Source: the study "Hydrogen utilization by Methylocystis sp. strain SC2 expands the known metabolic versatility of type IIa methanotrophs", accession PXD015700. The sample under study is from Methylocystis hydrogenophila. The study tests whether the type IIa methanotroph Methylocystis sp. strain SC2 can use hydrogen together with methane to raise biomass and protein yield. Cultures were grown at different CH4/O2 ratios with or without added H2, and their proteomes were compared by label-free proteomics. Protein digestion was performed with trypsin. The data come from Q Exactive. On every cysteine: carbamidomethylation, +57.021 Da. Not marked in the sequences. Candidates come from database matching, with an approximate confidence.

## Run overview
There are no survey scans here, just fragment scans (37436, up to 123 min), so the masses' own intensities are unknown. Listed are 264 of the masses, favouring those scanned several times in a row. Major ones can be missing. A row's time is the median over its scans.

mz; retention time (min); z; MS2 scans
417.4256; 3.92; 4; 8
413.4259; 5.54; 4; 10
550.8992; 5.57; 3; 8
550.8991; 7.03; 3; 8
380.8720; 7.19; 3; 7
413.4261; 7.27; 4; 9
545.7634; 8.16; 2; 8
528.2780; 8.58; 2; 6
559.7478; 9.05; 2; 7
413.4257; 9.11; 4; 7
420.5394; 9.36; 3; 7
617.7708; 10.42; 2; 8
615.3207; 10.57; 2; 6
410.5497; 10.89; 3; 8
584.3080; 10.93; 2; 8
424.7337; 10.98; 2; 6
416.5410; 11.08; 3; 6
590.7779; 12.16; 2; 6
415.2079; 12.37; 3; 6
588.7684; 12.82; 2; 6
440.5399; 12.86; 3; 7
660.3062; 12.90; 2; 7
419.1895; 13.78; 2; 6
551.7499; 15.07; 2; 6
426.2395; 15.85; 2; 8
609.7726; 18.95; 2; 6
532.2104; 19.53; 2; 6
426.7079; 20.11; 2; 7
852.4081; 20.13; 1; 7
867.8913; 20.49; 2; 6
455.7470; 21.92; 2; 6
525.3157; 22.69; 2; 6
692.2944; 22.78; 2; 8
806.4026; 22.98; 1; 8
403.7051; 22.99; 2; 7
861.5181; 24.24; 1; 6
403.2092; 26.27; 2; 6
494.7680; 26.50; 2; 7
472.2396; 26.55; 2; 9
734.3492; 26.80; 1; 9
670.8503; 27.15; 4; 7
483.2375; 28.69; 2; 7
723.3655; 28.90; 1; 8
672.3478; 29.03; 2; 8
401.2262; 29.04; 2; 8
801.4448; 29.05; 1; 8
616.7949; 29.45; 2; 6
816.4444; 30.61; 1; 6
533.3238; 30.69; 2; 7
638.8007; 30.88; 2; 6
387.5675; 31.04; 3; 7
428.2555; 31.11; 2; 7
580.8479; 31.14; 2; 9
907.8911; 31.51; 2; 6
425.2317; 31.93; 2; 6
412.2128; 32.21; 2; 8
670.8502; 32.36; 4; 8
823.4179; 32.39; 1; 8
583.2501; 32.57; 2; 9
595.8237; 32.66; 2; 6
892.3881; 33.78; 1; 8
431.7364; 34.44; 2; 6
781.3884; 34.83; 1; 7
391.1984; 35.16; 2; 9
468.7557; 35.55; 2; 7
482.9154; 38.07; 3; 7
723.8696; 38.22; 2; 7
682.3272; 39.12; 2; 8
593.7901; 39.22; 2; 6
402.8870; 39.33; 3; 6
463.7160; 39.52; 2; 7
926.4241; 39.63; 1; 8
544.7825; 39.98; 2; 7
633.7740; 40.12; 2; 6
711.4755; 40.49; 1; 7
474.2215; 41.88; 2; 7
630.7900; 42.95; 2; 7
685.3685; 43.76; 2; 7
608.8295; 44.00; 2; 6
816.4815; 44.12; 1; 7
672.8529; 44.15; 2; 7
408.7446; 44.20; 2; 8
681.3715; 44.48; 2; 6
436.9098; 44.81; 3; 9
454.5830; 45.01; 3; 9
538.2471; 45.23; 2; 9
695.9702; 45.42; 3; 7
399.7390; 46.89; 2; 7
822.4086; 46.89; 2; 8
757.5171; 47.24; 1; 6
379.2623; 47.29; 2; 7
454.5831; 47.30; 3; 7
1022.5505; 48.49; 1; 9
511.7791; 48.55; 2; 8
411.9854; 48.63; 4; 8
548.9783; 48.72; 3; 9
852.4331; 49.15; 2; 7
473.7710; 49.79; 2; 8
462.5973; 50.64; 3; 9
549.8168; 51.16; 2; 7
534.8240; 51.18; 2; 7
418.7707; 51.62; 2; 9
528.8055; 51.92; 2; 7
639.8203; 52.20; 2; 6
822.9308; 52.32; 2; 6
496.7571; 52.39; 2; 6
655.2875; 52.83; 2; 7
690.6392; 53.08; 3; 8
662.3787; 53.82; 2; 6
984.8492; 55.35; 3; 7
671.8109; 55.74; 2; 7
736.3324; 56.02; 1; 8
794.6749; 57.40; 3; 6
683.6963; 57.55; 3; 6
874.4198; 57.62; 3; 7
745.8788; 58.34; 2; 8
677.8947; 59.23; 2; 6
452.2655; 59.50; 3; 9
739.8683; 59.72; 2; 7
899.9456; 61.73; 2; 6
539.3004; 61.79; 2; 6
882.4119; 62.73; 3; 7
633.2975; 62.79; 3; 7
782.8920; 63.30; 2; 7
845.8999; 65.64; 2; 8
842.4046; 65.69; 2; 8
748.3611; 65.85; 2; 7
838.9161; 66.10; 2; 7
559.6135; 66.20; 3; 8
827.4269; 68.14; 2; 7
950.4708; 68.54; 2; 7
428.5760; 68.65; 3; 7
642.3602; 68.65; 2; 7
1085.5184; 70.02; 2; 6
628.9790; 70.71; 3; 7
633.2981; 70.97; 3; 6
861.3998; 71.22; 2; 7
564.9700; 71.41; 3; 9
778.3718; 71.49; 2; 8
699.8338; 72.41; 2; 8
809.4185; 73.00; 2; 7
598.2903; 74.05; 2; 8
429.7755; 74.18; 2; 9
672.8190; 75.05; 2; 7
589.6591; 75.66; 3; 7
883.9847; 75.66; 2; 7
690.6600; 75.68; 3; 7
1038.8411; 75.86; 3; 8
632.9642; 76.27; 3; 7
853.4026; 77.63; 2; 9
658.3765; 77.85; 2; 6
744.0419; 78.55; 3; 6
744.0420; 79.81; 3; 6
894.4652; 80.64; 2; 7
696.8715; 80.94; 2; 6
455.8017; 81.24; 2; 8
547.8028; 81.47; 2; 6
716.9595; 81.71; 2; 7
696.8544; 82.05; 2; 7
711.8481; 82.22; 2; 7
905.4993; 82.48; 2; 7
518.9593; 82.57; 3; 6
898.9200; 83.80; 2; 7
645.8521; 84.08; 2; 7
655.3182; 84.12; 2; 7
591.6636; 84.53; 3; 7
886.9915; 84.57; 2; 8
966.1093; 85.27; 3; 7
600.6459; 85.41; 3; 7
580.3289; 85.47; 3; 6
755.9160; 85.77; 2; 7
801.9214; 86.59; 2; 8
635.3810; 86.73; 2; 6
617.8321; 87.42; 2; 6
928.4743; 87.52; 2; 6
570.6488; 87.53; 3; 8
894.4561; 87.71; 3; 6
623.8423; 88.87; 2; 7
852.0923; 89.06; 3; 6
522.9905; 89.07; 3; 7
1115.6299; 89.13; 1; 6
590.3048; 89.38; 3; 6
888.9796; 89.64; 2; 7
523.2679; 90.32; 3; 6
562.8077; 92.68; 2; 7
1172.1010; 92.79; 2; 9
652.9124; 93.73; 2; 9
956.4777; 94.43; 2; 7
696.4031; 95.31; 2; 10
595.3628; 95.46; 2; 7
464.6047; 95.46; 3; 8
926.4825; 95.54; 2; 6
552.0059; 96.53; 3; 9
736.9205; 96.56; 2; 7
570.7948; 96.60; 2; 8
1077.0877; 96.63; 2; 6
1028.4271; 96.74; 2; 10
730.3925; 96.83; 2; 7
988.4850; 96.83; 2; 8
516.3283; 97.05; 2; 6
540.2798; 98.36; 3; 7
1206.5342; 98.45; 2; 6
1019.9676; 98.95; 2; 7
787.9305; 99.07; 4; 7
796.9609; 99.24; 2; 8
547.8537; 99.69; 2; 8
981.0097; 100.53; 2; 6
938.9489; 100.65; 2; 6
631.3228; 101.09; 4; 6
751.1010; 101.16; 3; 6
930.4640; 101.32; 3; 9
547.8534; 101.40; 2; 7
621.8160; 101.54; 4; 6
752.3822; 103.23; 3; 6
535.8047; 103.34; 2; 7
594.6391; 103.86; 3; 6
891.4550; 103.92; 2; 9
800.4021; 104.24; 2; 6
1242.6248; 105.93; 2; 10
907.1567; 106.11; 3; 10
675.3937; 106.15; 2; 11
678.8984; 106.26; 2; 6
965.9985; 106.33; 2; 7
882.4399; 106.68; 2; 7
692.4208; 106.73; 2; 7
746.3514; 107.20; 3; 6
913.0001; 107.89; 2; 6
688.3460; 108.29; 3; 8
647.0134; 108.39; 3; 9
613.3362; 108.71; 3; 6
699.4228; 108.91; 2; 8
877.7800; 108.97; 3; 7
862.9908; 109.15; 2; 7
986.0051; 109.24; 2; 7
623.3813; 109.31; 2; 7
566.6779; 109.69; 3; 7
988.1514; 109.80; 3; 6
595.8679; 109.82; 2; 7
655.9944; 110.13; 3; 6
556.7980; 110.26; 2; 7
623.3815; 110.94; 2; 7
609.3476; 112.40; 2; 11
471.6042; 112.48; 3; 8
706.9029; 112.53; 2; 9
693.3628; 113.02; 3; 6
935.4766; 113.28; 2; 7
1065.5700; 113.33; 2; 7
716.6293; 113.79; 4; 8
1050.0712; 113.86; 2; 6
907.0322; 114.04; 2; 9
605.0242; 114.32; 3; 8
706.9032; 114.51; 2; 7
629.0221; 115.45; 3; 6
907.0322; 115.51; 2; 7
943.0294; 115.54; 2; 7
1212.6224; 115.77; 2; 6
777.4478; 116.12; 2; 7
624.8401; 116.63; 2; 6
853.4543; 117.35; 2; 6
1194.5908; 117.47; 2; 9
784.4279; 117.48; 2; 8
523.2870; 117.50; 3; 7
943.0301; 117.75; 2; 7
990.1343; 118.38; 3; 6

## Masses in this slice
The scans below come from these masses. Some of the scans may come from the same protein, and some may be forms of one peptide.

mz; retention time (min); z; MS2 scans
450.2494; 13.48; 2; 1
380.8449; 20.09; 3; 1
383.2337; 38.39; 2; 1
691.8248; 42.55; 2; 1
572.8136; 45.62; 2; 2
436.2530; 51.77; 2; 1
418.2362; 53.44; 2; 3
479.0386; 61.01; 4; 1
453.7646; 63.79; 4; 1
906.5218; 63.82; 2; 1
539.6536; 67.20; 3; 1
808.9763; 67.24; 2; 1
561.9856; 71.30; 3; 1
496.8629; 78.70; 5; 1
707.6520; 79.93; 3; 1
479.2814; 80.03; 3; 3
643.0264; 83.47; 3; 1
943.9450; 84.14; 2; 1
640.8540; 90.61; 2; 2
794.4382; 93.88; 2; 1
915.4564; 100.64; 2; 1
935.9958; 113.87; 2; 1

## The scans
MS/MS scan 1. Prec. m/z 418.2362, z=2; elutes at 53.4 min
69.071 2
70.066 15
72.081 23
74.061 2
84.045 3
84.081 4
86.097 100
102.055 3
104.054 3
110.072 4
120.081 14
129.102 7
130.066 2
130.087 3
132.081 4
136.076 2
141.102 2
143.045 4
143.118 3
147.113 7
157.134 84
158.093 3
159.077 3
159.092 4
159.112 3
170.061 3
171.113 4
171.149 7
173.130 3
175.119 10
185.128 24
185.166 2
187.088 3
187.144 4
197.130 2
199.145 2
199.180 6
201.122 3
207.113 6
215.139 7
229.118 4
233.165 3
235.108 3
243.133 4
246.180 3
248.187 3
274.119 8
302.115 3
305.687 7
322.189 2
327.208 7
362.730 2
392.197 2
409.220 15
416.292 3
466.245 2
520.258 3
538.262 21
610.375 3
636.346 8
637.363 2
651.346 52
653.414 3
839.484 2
Call: AILESFR
Confidence: 90%
Fragment annotation: immonium E-H2O at 84.045 | immonium L/I at 86.097 | immonium E at 102.055 | immonium F at 120.081 | a2 at 157.134 | y1-NH3 at 158.093 | y1 at 175.119 | b2 at 185.128 | int(SF-CO) at 207.113 | int(LE-CO) at 215.139 | int(SF) at 235.108 | int(LE) at 243.133 | y2 at 322.189 | y3-NH3 at 392.197 | y3 at 409.220 | y4 at 538.262 | y5 at 651.346

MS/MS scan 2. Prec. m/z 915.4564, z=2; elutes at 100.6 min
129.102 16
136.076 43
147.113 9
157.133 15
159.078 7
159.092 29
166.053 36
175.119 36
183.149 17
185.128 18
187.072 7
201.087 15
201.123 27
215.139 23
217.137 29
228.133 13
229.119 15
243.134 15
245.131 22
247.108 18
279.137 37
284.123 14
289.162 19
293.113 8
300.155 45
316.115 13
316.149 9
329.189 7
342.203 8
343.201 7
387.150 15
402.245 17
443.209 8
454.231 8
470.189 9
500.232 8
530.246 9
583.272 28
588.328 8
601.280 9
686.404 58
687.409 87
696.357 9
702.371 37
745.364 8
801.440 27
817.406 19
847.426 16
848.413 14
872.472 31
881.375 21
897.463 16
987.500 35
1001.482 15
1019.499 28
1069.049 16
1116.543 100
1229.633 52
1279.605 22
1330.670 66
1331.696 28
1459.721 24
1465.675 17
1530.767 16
Call: IADAETIEDAVNWLNR
Confidence: 99%
Fragment annotation: a2 at 157.133 | int(AD-CO) at 159.078 | immonium W at 159.092 | y1 at 175.119 | b2 at 185.128 | int(AD) at 187.072 | int(AE) at 201.087 | int(TI) at 215.139 | int(LN) at 228.133 | int(IE) at 243.134 | y2 at 289.162 | b3 at 300.155 | int(DAE) at 316.115 | int(ADAE) at 387.150 | y3 at 402.245 | b5 at 500.232 | b6-H2O at 583.272 | y4 at 588.328 | b6 at 601.280 | b7-H2O at 696.357 | y5 at 702.371 | y6 at 801.440 | y7 at 872.472 | y8 at 987.500 | y9 at 1116.543 | y10 at 1229.633 | y11 at 1330.670 | y12 at 1459.721 | y13 at 1530.767

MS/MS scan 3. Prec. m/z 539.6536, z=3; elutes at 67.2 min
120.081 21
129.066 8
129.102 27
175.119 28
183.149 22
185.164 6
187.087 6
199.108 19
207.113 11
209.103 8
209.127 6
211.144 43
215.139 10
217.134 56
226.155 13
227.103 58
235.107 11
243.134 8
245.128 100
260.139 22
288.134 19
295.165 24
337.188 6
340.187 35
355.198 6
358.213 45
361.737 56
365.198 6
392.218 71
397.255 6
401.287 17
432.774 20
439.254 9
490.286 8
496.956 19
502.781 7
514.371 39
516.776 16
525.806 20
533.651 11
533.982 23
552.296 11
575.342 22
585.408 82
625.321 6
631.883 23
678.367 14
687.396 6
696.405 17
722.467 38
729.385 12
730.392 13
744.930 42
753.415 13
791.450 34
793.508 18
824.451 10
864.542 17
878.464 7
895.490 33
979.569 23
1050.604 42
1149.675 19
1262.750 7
Call: KPEIVADAAHAILIR
Confidence: 99%
Fragment annotation: y1 at 175.119 | int(PE-CO) at 199.108 | int(AH) at 209.103 | b2-NH3 at 209.127 | int(EI-CO) at 215.139 | b2 at 226.155 | int(PE) at 227.103 | int(EI) at 243.134 | b3-H2O at 337.188 | int(PEI) at 340.187 | b3 at 355.198 | y6^2+ at 361.737 | y7^2+ at 397.255 | y3 at 401.287 | y8^2+ at 432.774 | int(PEIV) at 439.254 | y9^2+ at 490.286 | y14^3+ at 496.956 | y4 at 514.371 | b10^2+ at 516.776 | y10^2+ at 525.806 | precursor-H2O^3+ at 533.651 | precursor-NH3^3+ at 533.982 | b11^2+ at 552.296 | y11^2+ at 575.342 | y5 at 585.408 | int(PEIVAD) at 625.321 | y12^2+ at 631.883 | y13-H2O^2+ at 687.396 | y13^2+ at 696.405 | y6 at 722.467 | y14^2+ at 744.930 | b7 at 753.415 | y7 at 793.508 | b8 at 824.451 | y8 at 864.542 | b9-NH3 at 878.464 | b9 at 895.490 | y9 at 979.569 | y10 at 1050.604 | y11 at 1149.675 | y12 at 1262.750

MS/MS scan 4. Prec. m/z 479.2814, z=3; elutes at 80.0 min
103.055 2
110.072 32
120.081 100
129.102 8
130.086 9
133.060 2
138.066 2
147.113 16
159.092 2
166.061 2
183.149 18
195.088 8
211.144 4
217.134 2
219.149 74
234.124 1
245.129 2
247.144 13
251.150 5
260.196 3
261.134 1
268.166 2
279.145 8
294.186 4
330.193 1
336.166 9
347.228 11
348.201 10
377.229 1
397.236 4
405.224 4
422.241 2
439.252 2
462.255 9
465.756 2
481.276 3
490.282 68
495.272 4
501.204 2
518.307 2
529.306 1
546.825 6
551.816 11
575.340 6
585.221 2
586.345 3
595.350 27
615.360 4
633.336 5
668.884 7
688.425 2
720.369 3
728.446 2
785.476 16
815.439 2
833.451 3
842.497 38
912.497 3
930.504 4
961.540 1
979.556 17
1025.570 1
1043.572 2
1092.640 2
Call: VFPIHGPLIDSIK
Confidence: 99%
Fragment annotation: immonium H at 110.072 | immonium F at 120.081 | y1-H2O at 129.102 | y1-NH3 at 130.086 | y1 at 147.113 | int(PI-CO) at 183.149 | int(HG) at 195.088 | int(PI) at 211.144 | int(FP-CO) at 217.134 | a2 at 219.149 | int(FP) at 245.129 | b2 at 247.144 | int(IH) at 251.150 | y2 at 260.196 | int(GPL) at 268.166 | y3 at 347.228 | int(PIH) at 348.201 | y11^3+ at 397.236 | int(PIHG) at 405.224 | int(PLID) at 439.252 | y4 at 462.255 | y9-H2O^2+ at 481.276 | y9^2+ at 490.282 | int(FPIH) at 495.272 | y10^2+ at 546.825 | y5 at 575.340 | y11-H2O^2+ at 586.345 | y11^2+ at 595.350 | int(PIHGPL) at 615.360 | y12^2+ at 668.884 | y6 at 688.425 | y7 at 785.476 | y8 at 842.497 | y9-H2O at 961.540 | y9 at 979.556 | y10 at 1092.640

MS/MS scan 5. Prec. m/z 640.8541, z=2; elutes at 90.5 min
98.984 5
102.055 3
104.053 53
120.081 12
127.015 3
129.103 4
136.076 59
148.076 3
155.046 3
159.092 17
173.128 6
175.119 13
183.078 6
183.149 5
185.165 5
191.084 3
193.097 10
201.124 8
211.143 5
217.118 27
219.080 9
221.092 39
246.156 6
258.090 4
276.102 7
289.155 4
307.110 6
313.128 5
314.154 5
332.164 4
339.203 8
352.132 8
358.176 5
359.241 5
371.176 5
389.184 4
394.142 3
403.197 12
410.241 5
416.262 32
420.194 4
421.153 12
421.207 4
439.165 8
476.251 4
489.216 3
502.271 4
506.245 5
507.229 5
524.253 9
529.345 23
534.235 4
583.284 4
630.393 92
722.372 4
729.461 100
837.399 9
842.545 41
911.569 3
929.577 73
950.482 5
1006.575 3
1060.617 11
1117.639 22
Call: YGMSLVTLGLAR
Confidence: 99%
Fragment annotation: immonium M at 104.053 | immonium Y at 136.076 | int(SL-CO) at 173.128 | y1 at 175.119 | int(MS-CO) at 191.084 | a2 at 193.097 | int(SL) at 201.124 | int(MS) at 219.080 | b2 at 221.092 | y2 at 246.156 | int(GMS-H2O) at 258.090 | int(GMS) at 276.102 | int(MSL-H2O) at 314.154 | int(MSL) at 332.164 | b3 at 352.132 | y3 at 359.241 | int(GMSL) at 389.184 | y4 at 416.262 | b4-H2O at 421.153 | b4 at 439.165 | y5 at 529.345 | b5-H2O at 534.235 | y6 at 630.393 | y7 at 729.461 | y8 at 842.545 | y9-H2O at 911.569 | y9 at 929.577 | y10 at 1060.617 | y11 at 1117.639

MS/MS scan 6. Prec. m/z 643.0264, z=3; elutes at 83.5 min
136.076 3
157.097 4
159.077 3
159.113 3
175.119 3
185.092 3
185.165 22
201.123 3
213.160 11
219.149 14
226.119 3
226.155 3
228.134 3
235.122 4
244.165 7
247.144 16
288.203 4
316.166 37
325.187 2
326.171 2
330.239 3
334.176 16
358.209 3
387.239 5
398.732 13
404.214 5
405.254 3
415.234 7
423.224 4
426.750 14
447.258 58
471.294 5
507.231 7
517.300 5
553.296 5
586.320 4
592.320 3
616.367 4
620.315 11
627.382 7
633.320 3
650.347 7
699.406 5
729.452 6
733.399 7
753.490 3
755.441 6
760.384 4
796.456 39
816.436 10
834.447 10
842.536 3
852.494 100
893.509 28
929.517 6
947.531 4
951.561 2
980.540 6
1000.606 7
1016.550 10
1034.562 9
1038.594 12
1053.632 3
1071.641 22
Call: SANPHILTLSPPLDLNPK
Confidence: 99%
Fragment annotation: b2 at 159.077 | y2-H2O at 226.155 | y2 at 244.165 | int(LNP) at 325.187 | int(PLD) at 326.171 | y3 at 358.209 | y7^2+ at 398.732 | int(PPLD) at 423.224 | y8^2+ at 447.258 | y4 at 471.294 | b5 at 507.231 | int(PLDLN) at 553.296 | y5 at 586.320 | a6 at 592.320 | b6 at 620.315 | int(PPLDLN) at 650.347 | y6 at 699.406 | b7 at 733.399 | y7 at 796.456 | b8-H2O at 816.436 | b8 at 834.447 | y8 at 893.509 | b9-H2O at 929.517 | b9 at 947.531 | y9 at 980.540 | b10-H2O at 1016.550 | b10 at 1034.562
Probable second peptide in the scan: VIAGTILVLGEAK, 2+, precursor 642.40. Ions: b2 at 213.160 | y4 at 404.214 | y5 at 517.300 | y6 at 616.367 | y7 at 729.452 | y8 at 842.536 | y10 at 1000.606 | y11 at 1071.641

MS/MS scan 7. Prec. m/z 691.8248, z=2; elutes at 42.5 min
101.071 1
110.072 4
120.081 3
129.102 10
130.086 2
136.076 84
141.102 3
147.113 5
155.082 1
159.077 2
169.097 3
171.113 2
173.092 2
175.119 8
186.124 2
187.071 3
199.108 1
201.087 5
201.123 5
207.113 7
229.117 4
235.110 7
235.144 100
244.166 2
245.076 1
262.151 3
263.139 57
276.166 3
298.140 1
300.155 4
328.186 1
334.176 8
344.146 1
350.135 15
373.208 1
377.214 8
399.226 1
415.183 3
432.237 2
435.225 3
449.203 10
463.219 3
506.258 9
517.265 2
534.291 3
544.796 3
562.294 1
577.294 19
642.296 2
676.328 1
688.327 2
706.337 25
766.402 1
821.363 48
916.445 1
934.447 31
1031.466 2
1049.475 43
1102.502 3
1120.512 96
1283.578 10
Call: VYADLDEAETTR
Confidence: 99%
Fragment annotation: immonium Y at 136.076 | int(AD-CO) at 159.077 | int(EA-CO) at 173.092 | y1 at 175.119 | int(AD) at 187.071 | int(EA) at 201.087 | int(DL-CO) at 201.123 | int(YA-CO) at 207.113 | int(DL) at 229.117 | int(YA) at 235.110 | a2 at 235.144 | int(DE) at 245.076 | b2 at 263.139 | y2 at 276.166 | int(ADL) at 300.155 | b3 at 334.176 | int(DLD) at 344.146 | int(YAD) at 350.135 | y3 at 377.214 | int(ADLD) at 415.183 | b4 at 449.203 | int(YADL) at 463.219 | y4 at 506.258 | y5 at 577.294 | y11^2+ at 642.296 | y6-H2O at 688.327 | y6 at 706.337 | y7 at 821.363 | y8-H2O at 916.445 | y8 at 934.447 | y9-H2O at 1031.466 | y9 at 1049.475 | y10-H2O at 1102.502 | y10 at 1120.512 | y11 at 1283.578

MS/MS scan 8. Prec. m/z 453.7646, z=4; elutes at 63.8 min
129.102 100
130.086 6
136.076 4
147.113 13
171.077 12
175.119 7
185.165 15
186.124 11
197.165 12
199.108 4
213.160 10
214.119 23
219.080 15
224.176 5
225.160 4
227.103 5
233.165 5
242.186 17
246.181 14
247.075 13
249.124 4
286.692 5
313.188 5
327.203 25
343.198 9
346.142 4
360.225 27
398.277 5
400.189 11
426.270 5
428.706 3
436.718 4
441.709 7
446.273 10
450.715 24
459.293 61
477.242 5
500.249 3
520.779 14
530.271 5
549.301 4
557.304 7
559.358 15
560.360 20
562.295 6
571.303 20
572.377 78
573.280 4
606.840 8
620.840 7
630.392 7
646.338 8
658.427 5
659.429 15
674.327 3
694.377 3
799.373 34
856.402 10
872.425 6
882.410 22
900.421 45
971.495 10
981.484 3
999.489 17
Call: KIPEFRPGDTVIVNVK
Confidence: 99%
Fragment annotation: y1-H2O at 129.102 | y1-NH3 at 130.086 | y1 at 147.113 | b2-H2O at 224.176 | b2-NH3 at 225.160 | b2 at 242.186 | y2 at 246.181 | y5^2+ at 286.692 | int(VNV) at 313.188 | int(IVN) at 327.203 | y3-NH3 at 343.198 | y3 at 360.225 | int(VIVN) at 426.270 | y4 at 459.293 | b9^2+ at 520.779 | int(PEFR) at 530.271 | b10-H2O^2+ at 562.295 | b10^2+ at 571.303 | y5 at 572.377 | b11^2+ at 620.840

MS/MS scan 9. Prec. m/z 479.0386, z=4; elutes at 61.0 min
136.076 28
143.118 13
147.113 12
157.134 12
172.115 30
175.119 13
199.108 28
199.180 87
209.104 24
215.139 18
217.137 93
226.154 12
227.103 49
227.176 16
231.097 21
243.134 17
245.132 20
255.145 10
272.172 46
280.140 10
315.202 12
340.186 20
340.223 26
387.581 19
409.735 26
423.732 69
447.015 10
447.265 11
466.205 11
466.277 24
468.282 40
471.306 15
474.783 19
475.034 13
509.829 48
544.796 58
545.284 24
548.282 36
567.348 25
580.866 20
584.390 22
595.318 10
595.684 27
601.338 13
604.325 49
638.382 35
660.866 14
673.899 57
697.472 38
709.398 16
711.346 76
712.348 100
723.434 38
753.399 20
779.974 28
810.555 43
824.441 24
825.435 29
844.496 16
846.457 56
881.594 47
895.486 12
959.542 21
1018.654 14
Relative to scan 3, this peptide measures about 296.19 Da heavier. Recurring here: that scan's b2 and b9. Shifted by that mass: that scan's y1 to 471.306 (y4 here), y3 to 697.472 (y6 here), y4 to 810.555 (y7 here), y5 to 881.594 (y8 here), y6 to 1018.654 (y9 here).
Call: KPEIVADAAHAILIRPAK
Confidence: 99%
Fragment annotation: y1 at 147.113 | b2 at 226.154 | int(AAH) at 280.140 | y3 at 315.202 | int(PEI) at 340.186 | y9^3+ at 340.223 | y11^3+ at 387.581 | y17^4+ at 447.015 | y17^4+ 13C at 447.265 | b4 at 468.282 | y4 at 471.306 | precursor-NH3^4+ at 474.783 | precursor-NH3^4+ 13C at 475.034 | y9^2+ at 509.829 | b5 at 567.348 | y11^2+ at 580.866 | y5 at 584.390 | y17^3+ at 595.684 | b6 at 638.382 | y13^2+ at 673.899 | y6 at 697.472 | y14^2+ at 723.434 | y15^2+ at 779.974 | y7 at 810.555 | y16^2+ at 844.496 | y8 at 881.594 | b9 at 895.486 | y9 at 1018.654

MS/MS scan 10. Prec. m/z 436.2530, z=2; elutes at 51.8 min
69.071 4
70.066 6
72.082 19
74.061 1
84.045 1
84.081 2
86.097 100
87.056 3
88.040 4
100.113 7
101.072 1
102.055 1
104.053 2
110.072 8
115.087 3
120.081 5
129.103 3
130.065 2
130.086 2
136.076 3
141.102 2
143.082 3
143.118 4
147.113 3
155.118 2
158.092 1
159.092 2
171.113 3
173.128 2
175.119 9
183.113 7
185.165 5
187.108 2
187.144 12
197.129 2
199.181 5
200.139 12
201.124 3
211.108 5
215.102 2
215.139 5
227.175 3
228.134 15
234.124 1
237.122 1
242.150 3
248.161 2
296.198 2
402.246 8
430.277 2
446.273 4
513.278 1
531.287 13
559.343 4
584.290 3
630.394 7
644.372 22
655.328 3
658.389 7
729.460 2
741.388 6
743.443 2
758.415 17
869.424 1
Call: INLENLR
Confidence: 98%
Fragment annotation: immonium E-H2O at 84.045 | immonium L/I at 86.097 | immonium N at 87.056 | immonium E at 102.055 | y1-NH3 at 158.092 | y1 at 175.119 | a2 at 200.139 | b2-NH3 at 211.108 | b2 at 228.134 | y3 at 402.246 | y4-H2O at 513.278 | y4 at 531.287 | y5 at 644.372 | y6-NH3 at 741.388 | y6 at 758.415

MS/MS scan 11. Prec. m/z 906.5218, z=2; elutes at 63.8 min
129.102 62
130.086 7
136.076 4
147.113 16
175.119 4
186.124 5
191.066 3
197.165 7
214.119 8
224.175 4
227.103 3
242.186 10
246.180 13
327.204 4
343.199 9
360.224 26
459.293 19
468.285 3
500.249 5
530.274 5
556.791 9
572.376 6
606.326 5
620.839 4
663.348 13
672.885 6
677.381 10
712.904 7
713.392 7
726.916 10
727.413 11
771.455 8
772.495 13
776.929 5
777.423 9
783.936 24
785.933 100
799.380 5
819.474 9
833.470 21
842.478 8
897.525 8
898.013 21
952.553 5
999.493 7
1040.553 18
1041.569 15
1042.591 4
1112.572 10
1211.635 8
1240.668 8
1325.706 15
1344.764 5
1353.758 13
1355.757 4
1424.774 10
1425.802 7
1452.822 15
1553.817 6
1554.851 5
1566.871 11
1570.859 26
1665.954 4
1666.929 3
Same neutral mass as scan 8, in a different charge state and at about the same time. Shared peaks include scan 8's b2, b11^2+, y1, y2, y3, y4 and y5.
Call: KIPEFRPGDTVIVNVK
Confidence: 99%
Fragment annotation: y1-H2O at 129.102 | y1-NH3 at 130.086 | y1 at 147.113 | int(VN-CO) at 186.124 | int(VN) at 214.119 | b2-H2O at 224.175 | int(PE) at 227.103 | b2 at 242.186 | y2 at 246.180 | int(IVN) at 327.204 | y3-NH3 at 343.199 | y3 at 360.224 | y4 at 459.293 | b4 at 468.285 | int(PEFR) at 530.274 | y5 at 572.376 | b11^2+ at 620.839 | y12^2+ at 672.885 | b12^2+ at 677.381 | b13^2+ at 726.916 | b13^2+ 13C at 727.413 | b6 at 771.455 | y7 at 772.495 | y14-H2O^2+ at 776.929 | y14-NH3^2+ at 777.423 | b14^2+ at 783.936 | y14^2+ at 785.933 | b15^2+ at 833.470 | y15^2+ at 842.478 | precursor-H2O^2+ at 897.525 | precursor-NH3^2+ at 898.013 | b9 at 1040.553 | b11 at 1240.668 | y12 at 1344.764 | b12 at 1353.758 | b13 at 1452.822 | b14 at 1566.871 | y14 at 1570.859 | y15-NH3 at 1666.929

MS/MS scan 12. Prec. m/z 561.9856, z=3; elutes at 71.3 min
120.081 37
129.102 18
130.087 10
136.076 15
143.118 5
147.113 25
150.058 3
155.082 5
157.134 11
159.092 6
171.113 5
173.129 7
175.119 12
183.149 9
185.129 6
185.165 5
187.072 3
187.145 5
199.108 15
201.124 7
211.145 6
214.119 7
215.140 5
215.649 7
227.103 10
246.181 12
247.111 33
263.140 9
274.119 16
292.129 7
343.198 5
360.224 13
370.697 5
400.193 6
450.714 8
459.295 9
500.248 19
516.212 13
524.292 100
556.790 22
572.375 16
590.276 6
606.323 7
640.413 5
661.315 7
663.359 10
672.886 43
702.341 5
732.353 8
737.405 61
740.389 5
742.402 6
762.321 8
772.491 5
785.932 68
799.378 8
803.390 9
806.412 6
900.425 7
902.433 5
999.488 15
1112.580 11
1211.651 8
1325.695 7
Compared with scan 11, the neutral mass is about 128.09 Da lighter. Shared peaks include scan 11's y1, y2, y3, y4, y5, y7, y12^2+ and y14^2+. Moved by the same mass, divided by the ion's charge: scan 11's b11 to 1112.580 (b10 here), b11^2+ to 556.790 (b10^2+ here).
Call: IPEFRPGDTVIVNVK
Confidence: 99%
Fragment annotation: immonium F at 120.081 | y1-H2O at 129.102 | y1-NH3 at 130.087 | y1 at 147.113 | int(PG) at 155.082 | int(TV-CO) at 173.129 | a2 at 183.149 | int(PE-CO) at 199.108 | int(TV) at 201.124 | b2 at 211.145 | int(VN) at 214.119 | int(PE) at 227.103 | y2 at 246.181 | y3-NH3 at 343.198 | y3 at 360.224 | y4 at 459.295 | y14^3+ at 524.292 | b10^2+ at 556.790 | y5 at 572.375 | y12^2+ at 672.886 | y13^2+ at 737.405 | y7 at 772.491 | y14^2+ at 785.932 | b10 at 1112.580

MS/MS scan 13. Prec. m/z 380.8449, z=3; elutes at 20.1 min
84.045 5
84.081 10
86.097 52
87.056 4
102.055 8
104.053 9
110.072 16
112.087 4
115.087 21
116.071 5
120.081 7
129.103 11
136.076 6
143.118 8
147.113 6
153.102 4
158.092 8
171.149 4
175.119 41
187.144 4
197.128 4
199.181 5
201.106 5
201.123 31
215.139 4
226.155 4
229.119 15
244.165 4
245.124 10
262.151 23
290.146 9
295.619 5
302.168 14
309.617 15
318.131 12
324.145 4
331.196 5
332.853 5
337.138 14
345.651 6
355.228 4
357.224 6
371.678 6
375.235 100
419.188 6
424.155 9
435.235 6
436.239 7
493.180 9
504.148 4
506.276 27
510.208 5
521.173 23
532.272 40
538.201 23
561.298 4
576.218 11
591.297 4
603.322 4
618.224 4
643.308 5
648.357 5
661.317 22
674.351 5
Call: unknown

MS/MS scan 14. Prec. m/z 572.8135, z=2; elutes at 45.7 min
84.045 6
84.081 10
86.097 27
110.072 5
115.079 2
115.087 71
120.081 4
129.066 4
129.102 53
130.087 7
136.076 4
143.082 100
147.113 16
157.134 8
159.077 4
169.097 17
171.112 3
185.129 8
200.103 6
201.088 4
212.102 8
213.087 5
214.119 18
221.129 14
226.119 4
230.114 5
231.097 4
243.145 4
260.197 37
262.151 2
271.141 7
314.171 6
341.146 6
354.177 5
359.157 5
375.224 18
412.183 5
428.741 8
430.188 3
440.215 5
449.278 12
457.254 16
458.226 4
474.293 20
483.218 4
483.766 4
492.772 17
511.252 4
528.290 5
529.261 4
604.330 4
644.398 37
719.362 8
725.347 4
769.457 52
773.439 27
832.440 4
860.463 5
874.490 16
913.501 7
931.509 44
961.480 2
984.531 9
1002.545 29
Call: AAAGTEAVVDLK
Confidence: 99%
Fragment annotation: immonium E-H2O at 84.045 | immonium K-NH3 at 84.081 | immonium L/I at 86.097 | a2 at 115.087 | int(AG) at 129.066 | y1-H2O at 129.102 | y1-NH3 at 130.087 | b2 at 143.082 | y1 at 147.113 | int(GT) at 159.077 | int(AV) at 171.112 | int(AAG) at 200.103 | int(EA) at 201.088 | int(AGT-H2O) at 212.102 | int(TE-H2O) at 213.087 | b3 at 214.119 | int(AGT) at 230.114 | int(TE) at 231.097 | a4 at 243.145 | y2 at 260.197 | b4 at 271.141 | int(VVD) at 314.171 | b5-H2O at 354.177 | int(AGTE) at 359.157 | y3 at 375.224 | y8-H2O^2+ at 428.741 | y9-H2O^2+ at 457.254 | y4 at 474.293 | b6-H2O at 483.218 | y10-H2O^2+ at 492.772 | y11-H2O^2+ at 528.290 | y6 at 644.398 | y7 at 773.439 | y8 at 874.490 | y9-H2O at 913.501 | y9 at 931.509 | y10-H2O at 984.531 | y10 at 1002.545

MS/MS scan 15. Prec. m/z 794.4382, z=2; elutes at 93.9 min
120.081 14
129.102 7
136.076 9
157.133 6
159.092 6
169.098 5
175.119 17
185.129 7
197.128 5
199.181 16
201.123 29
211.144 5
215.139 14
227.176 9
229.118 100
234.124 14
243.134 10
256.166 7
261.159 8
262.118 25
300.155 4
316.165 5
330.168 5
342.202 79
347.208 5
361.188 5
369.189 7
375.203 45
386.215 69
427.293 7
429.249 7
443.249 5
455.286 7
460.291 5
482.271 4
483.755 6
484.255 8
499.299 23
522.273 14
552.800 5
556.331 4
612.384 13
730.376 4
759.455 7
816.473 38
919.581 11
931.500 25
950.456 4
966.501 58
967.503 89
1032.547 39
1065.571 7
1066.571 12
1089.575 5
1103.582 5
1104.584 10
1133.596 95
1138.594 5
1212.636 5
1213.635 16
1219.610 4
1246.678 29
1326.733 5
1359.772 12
Call: VELITTDGFLLPNR
Confidence: 99%
Fragment annotation: immonium F at 120.081 | y1 at 175.119 | int(IT-H2O) at 197.128 | int(LI-CO) at 199.181 | a2 at 201.123 | int(LP) at 211.144 | int(IT) at 215.139 | int(LI) at 227.176 | b2 at 229.118 | int(EL) at 243.134 | int(FL) at 261.159 | b3 at 342.202 | y3-NH3 at 369.189 | y3 at 386.215 | a4 at 427.293 | b4 at 455.286 | y4-NH3 at 482.271 | y4 at 499.299 | b5 at 556.331 | y5 at 612.384 | y6 at 759.455 | y7 at 816.473 | y8 at 931.500 | y9 at 1032.547 | b10 at 1089.575 | y10 at 1133.596 | y11 at 1246.678 | y12 at 1359.772
Probable second peptide in the scan: NFLFVPGPTNLPDR, 2+, precursor 793.92. Ions: b2 at 262.118 | b3 at 375.203 | b4 at 522.273 | y9 at 966.501 | y10 at 1065.571 | y11 at 1212.636

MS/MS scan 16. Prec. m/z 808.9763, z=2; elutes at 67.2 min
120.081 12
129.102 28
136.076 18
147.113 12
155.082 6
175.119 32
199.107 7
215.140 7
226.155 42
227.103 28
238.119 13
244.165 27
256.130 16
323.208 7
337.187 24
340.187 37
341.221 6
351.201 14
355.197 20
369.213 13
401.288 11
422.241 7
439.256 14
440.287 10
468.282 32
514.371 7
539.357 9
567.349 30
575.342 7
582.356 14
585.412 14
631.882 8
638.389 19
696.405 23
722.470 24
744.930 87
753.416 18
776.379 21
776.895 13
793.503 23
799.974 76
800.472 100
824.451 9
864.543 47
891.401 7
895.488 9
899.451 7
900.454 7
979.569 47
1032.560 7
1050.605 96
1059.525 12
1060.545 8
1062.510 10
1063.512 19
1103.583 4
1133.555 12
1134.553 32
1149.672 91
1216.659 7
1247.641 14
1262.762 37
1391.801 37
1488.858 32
The same neutral mass as scan 3, at another charge and at about the same time. The peaks in common include scan 3's y9, y10, y11, y11^2+, y12, y12^2+, y13^2+ and y14^2+.
Call: KPEIVADAAHAILIR
Confidence: 99%
Fragment annotation: y1 at 175.119 | int(PE-CO) at 199.107 | b2 at 226.155 | int(PE) at 227.103 | b3-H2O at 337.187 | int(PEI) at 340.187 | b3 at 355.197 | y3 at 401.288 | int(PEIV) at 439.256 | a4 at 440.287 | b4 at 468.282 | y4 at 514.371 | a5 at 539.357 | b5 at 567.349 | y11^2+ at 575.342 | y5 at 585.412 | y12^2+ at 631.882 | b6 at 638.389 | y13^2+ at 696.405 | y6 at 722.470 | y14^2+ at 744.930 | b7 at 753.416 | y7 at 793.503 | precursor-H2O^2+ at 799.974 | precursor-NH3^2+ at 800.472 | b8 at 824.451 | y8 at 864.543 | b9 at 895.488 | y9 at 979.569 | y10 at 1050.605 | b11 at 1103.583 | y11 at 1149.672 | b12 at 1216.659 | y12 at 1262.762 | y13 at 1391.801 | y14 at 1488.858

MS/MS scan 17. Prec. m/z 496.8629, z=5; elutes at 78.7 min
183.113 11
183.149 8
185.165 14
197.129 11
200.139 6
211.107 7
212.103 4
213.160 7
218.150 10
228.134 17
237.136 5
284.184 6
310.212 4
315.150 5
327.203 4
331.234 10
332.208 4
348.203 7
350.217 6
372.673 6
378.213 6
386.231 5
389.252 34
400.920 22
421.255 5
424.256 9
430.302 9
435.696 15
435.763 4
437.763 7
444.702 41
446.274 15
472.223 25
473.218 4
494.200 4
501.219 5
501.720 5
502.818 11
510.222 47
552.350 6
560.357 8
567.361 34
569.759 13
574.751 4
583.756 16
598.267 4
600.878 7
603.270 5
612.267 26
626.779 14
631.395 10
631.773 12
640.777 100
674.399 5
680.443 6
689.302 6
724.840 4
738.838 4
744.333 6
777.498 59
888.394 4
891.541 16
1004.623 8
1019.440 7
Call: GPSHDLHSGMFGGPVLNPIHVLAK
Confidence: 99%
Fragment annotation: int(VL-CO) at 185.165 | int(PV) at 197.129 | y2-H2O at 200.139 | int(NP) at 212.103 | int(VL) at 213.160 | y2 at 218.150 | int(LN) at 228.134 | int(HV) at 237.136 | y5^2+ at 284.184 | int(PVL) at 310.212 | int(VLN) at 327.203 | y3 at 331.234 | int(PIH) at 348.203 | int(IHV) at 350.217 | b7^2+ at 372.673 | y7^2+ at 389.252 | y11^3+ at 400.920 | int(HVLA) at 421.255 | int(PVLN) at 424.256 | y4 at 430.302 | b9-H2O^2+ at 435.696 | y8-NH3^2+ at 437.763 | b9^2+ at 444.702 | y8^2+ at 446.274 | b5 at 494.200 | b10-H2O^2+ at 501.219 | b10-H2O^2+ 13C at 501.720 | y9^2+ at 502.818 | b10^2+ at 510.222 | y10^2+ at 552.350 | int(PIHVL) at 560.357 | y5 at 567.361 | b11-H2O^2+ at 574.751 | b11^2+ at 583.756 | y11^2+ at 600.878 | b12^2+ at 612.267 | int(PIHVLA) at 631.395 | b13-H2O^2+ at 631.773 | b13^2+ at 640.777 | y6 at 680.443 | b14^2+ at 689.302 | b15^2+ at 738.838 | y7 at 777.498 | b9 at 888.394 | y8 at 891.541 | y9 at 1004.623 | b10 at 1019.440

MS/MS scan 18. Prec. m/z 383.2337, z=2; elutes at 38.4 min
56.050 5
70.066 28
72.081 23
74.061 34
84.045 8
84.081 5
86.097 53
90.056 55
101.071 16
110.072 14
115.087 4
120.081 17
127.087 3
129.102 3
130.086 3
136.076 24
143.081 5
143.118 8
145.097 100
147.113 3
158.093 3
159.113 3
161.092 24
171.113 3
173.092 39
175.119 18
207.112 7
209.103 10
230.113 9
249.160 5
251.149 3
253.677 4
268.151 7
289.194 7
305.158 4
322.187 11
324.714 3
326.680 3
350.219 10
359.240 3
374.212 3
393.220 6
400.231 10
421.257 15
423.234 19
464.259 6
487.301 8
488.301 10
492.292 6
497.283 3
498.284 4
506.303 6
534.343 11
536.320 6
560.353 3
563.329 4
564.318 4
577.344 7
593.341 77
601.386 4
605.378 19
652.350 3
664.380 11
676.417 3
Call: VLHALAAA
Confidence: 95%
Fragment annotation: immonium V at 72.081 | immonium L/I at 86.097 | y1 at 90.056 | immonium H at 110.072 | y2-H2O at 143.081 | y2 at 161.092 | int(LHA) at 322.187 | b3 at 350.219 | b4 at 421.257 | b5 at 534.343 | b6 at 605.378 | b7 at 676.417

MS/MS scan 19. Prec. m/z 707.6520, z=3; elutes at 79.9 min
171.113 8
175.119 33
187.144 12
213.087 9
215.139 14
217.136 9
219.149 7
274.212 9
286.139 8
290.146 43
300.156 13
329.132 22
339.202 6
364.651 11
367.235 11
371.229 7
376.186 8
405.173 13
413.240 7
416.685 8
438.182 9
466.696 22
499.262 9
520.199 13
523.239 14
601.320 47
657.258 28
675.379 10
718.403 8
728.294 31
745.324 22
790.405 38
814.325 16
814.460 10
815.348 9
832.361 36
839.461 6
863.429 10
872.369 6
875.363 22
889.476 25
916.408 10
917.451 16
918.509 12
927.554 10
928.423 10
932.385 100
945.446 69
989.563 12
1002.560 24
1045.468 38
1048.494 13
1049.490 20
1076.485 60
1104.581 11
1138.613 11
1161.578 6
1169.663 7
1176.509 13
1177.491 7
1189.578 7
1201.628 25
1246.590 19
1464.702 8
Call: RDLNMDSLMIGFAHDDDR
Confidence: 99%
Fragment annotation: int(IG) at 171.113 | y1 at 175.119 | y2 at 290.146 | y5^2+ at 329.132 | y6^2+ at 364.651 | y3 at 405.173 | b7^2+ at 416.685 | y7^2+ at 438.182 | y8^2+ at 466.696 | b4 at 499.262 | y4 at 520.199 | y9^2+ at 523.239 | y5 at 657.258 | y6 at 728.294 | b6 at 745.324 | b7 at 832.361 | y7 at 875.363 | b16^2+ at 916.408 | a8 at 917.451 | b8-NH3 at 928.423 | y8 at 932.385 | b8 at 945.446 | y9 at 1045.468 | a9 at 1048.494 | b9 at 1076.485 | a10 at 1161.578 | y10 at 1176.509 | b10 at 1189.578 | b11 at 1246.590 | b13 at 1464.702

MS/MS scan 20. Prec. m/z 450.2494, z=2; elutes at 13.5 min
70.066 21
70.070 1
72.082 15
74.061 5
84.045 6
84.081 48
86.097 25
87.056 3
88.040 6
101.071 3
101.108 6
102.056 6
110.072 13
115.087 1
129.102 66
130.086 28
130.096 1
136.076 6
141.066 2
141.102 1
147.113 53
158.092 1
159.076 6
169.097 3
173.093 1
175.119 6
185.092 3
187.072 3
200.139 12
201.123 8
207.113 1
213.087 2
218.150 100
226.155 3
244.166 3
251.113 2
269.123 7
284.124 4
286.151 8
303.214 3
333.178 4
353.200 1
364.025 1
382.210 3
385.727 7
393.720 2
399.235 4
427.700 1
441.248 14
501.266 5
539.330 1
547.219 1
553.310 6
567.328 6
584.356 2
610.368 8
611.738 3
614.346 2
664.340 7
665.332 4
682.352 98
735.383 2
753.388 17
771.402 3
Call: ERLPADAK
Confidence: 99%
Fragment annotation: immonium P at 70.066 | immonium E-H2O at 84.045 | immonium K-NH3 at 84.081 | immonium L/I at 86.097 | immonium D at 88.040 | immonium K at 101.108 | a1 at 102.056 | y1-H2O at 129.102 | y1-NH3 at 130.086 | int(PA-CO) at 141.102 | y1 at 147.113 | int(AD-CO) at 159.076 | int(PA) at 169.097 | int(AD) at 187.072 | y2-H2O at 200.139 | y2-NH3 at 201.123 | y2 at 218.150 | b2-NH3 at 269.123 | int(PAD) at 284.124 | b2 at 286.151 | y3 at 333.178 | b3-NH3 at 382.210 | y7^2+ at 385.727 | b3 at 399.235 | precursor-H2O^2+ at 441.248 | y5 at 501.266 | a5 at 539.330 | b5 at 567.328 | y6 at 614.346 | b6-H2O at 664.340 | b6 at 682.352 | b7-H2O at 735.383 | b7 at 753.388

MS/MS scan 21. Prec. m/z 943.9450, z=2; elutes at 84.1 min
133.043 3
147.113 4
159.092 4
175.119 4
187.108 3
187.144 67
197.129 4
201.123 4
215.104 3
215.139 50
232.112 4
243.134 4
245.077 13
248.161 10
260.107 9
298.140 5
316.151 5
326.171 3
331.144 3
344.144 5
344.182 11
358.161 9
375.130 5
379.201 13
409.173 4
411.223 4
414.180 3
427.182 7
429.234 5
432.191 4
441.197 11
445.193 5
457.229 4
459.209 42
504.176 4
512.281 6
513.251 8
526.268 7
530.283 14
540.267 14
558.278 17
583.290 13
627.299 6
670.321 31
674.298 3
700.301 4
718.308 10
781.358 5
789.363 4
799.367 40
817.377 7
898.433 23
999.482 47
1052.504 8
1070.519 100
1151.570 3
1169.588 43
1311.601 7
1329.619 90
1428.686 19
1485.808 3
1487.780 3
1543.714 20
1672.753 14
Call: no confident match

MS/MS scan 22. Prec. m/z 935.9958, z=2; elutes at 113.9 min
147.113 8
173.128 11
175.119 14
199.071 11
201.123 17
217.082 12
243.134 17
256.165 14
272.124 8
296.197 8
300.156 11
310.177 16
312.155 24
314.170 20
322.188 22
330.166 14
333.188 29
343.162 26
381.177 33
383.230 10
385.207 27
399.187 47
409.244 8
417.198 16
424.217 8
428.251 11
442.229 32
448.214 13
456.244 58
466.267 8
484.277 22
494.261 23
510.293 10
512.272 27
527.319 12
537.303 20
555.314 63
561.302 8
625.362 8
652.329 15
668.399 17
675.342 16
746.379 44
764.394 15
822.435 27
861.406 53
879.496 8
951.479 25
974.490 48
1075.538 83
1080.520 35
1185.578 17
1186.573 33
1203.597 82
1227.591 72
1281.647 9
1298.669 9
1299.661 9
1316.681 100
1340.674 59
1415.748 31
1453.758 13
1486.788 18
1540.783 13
Call: no peptide assigned

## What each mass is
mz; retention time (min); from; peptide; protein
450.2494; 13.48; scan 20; ERLPADAK; M20/M25/M40 family metallo-hydrolase (A0ABX6EIK4)
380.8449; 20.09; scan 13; unknown; -
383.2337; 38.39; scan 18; VLHALAAA; M20/M25/M40 family metallo-hydrolase (A0ABX6EIK4)
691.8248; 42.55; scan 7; VYADLDEAETTR; coaA
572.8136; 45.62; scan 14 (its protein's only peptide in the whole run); AAAGTEAVVDLK; Methane monooxygenase/ammonia monooxygenase subunit C (A0A3G8M3A3) (rests on one peptide)
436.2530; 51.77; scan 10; INLENLR; coaA
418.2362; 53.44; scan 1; AILESFR; M20/M25/M40 family metallo-hydrolase (A0ABX6EIK4)
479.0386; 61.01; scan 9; KPEIVADAAHAILIRPAK; NAD(P)-dependent oxidoreductase (A0ABX6EF87)
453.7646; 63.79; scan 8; KIPEFRPGDTVIVNVK; rplS
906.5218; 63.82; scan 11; KIPEFRPGDTVIVNVK; rplS
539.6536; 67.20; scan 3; KPEIVADAAHAILIR; NAD(P)-dependent oxidoreductase (A0ABX6EF87)
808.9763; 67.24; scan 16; KPEIVADAAHAILIR; NAD(P)-dependent oxidoreductase (A0ABX6EF87)
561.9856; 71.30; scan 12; IPEFRPGDTVIVNVK; rplS
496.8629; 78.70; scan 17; GPSHDLHSGMFGGPVLNPIHVLAK; M20/M25/M40 family metallo-hydrolase (A0ABX6EIK4)
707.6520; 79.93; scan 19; RDLNMDSLMIGFAHDDDR; M20/M25/M40 family metallo-hydrolase (A0ABX6EIK4)
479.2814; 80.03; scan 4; VFPIHGPLIDSIK; rplS
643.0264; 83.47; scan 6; SANPHILTLSPPLDLNPK; NAD(P)-dependent oxidoreductase (A0ABX6EF87)
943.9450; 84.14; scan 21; unknown; -
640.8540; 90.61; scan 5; YGMSLVTLGLAR; NAD(P)-dependent oxidoreductase (A0ABX6EF87)
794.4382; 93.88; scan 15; VELITTDGFLLPNR; coaA
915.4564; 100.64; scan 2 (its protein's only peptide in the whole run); IADAETIEDAVNWLNR; mdoH (rests on one peptide)
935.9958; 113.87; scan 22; unknown; -

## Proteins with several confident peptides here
- Scans 1, 17, 18, 19 and 20: 5 peptides of M20/M25/M40 family metallo-hydrolase (F7D13_09590, A0ABX6EIK4, Methylocystis rosea). These scans cover residues 214-237, 344-350, 355-362, 415-432 and 455-462 of its 462 residues.
- Scans 3, 5, 6, 9 and 16: 4 peptides of NAD(P)-dependent oxidoreductase (F7D13_05005, A0ABX6EF87, Methylocystis rosea). These scans cover residues 144-161, 174-185 and 223-240 of its 295 residues.
- Scans 4, 8, 11 and 12: 3 peptides of Large ribosomal subunit protein bL19 (rplS, A0A3G8M4M1, Methylocystis rosea). These scans cover residues 20-35 and 77-89 of its 128 residues.
- Scans 7, 10 and 15: 3 peptides of Pantothenate kinase (coaA, A0ABX6EJZ6, Methylocystis rosea). These scans cover residues 125-138, 264-275 and 284-290 of its 320 residues.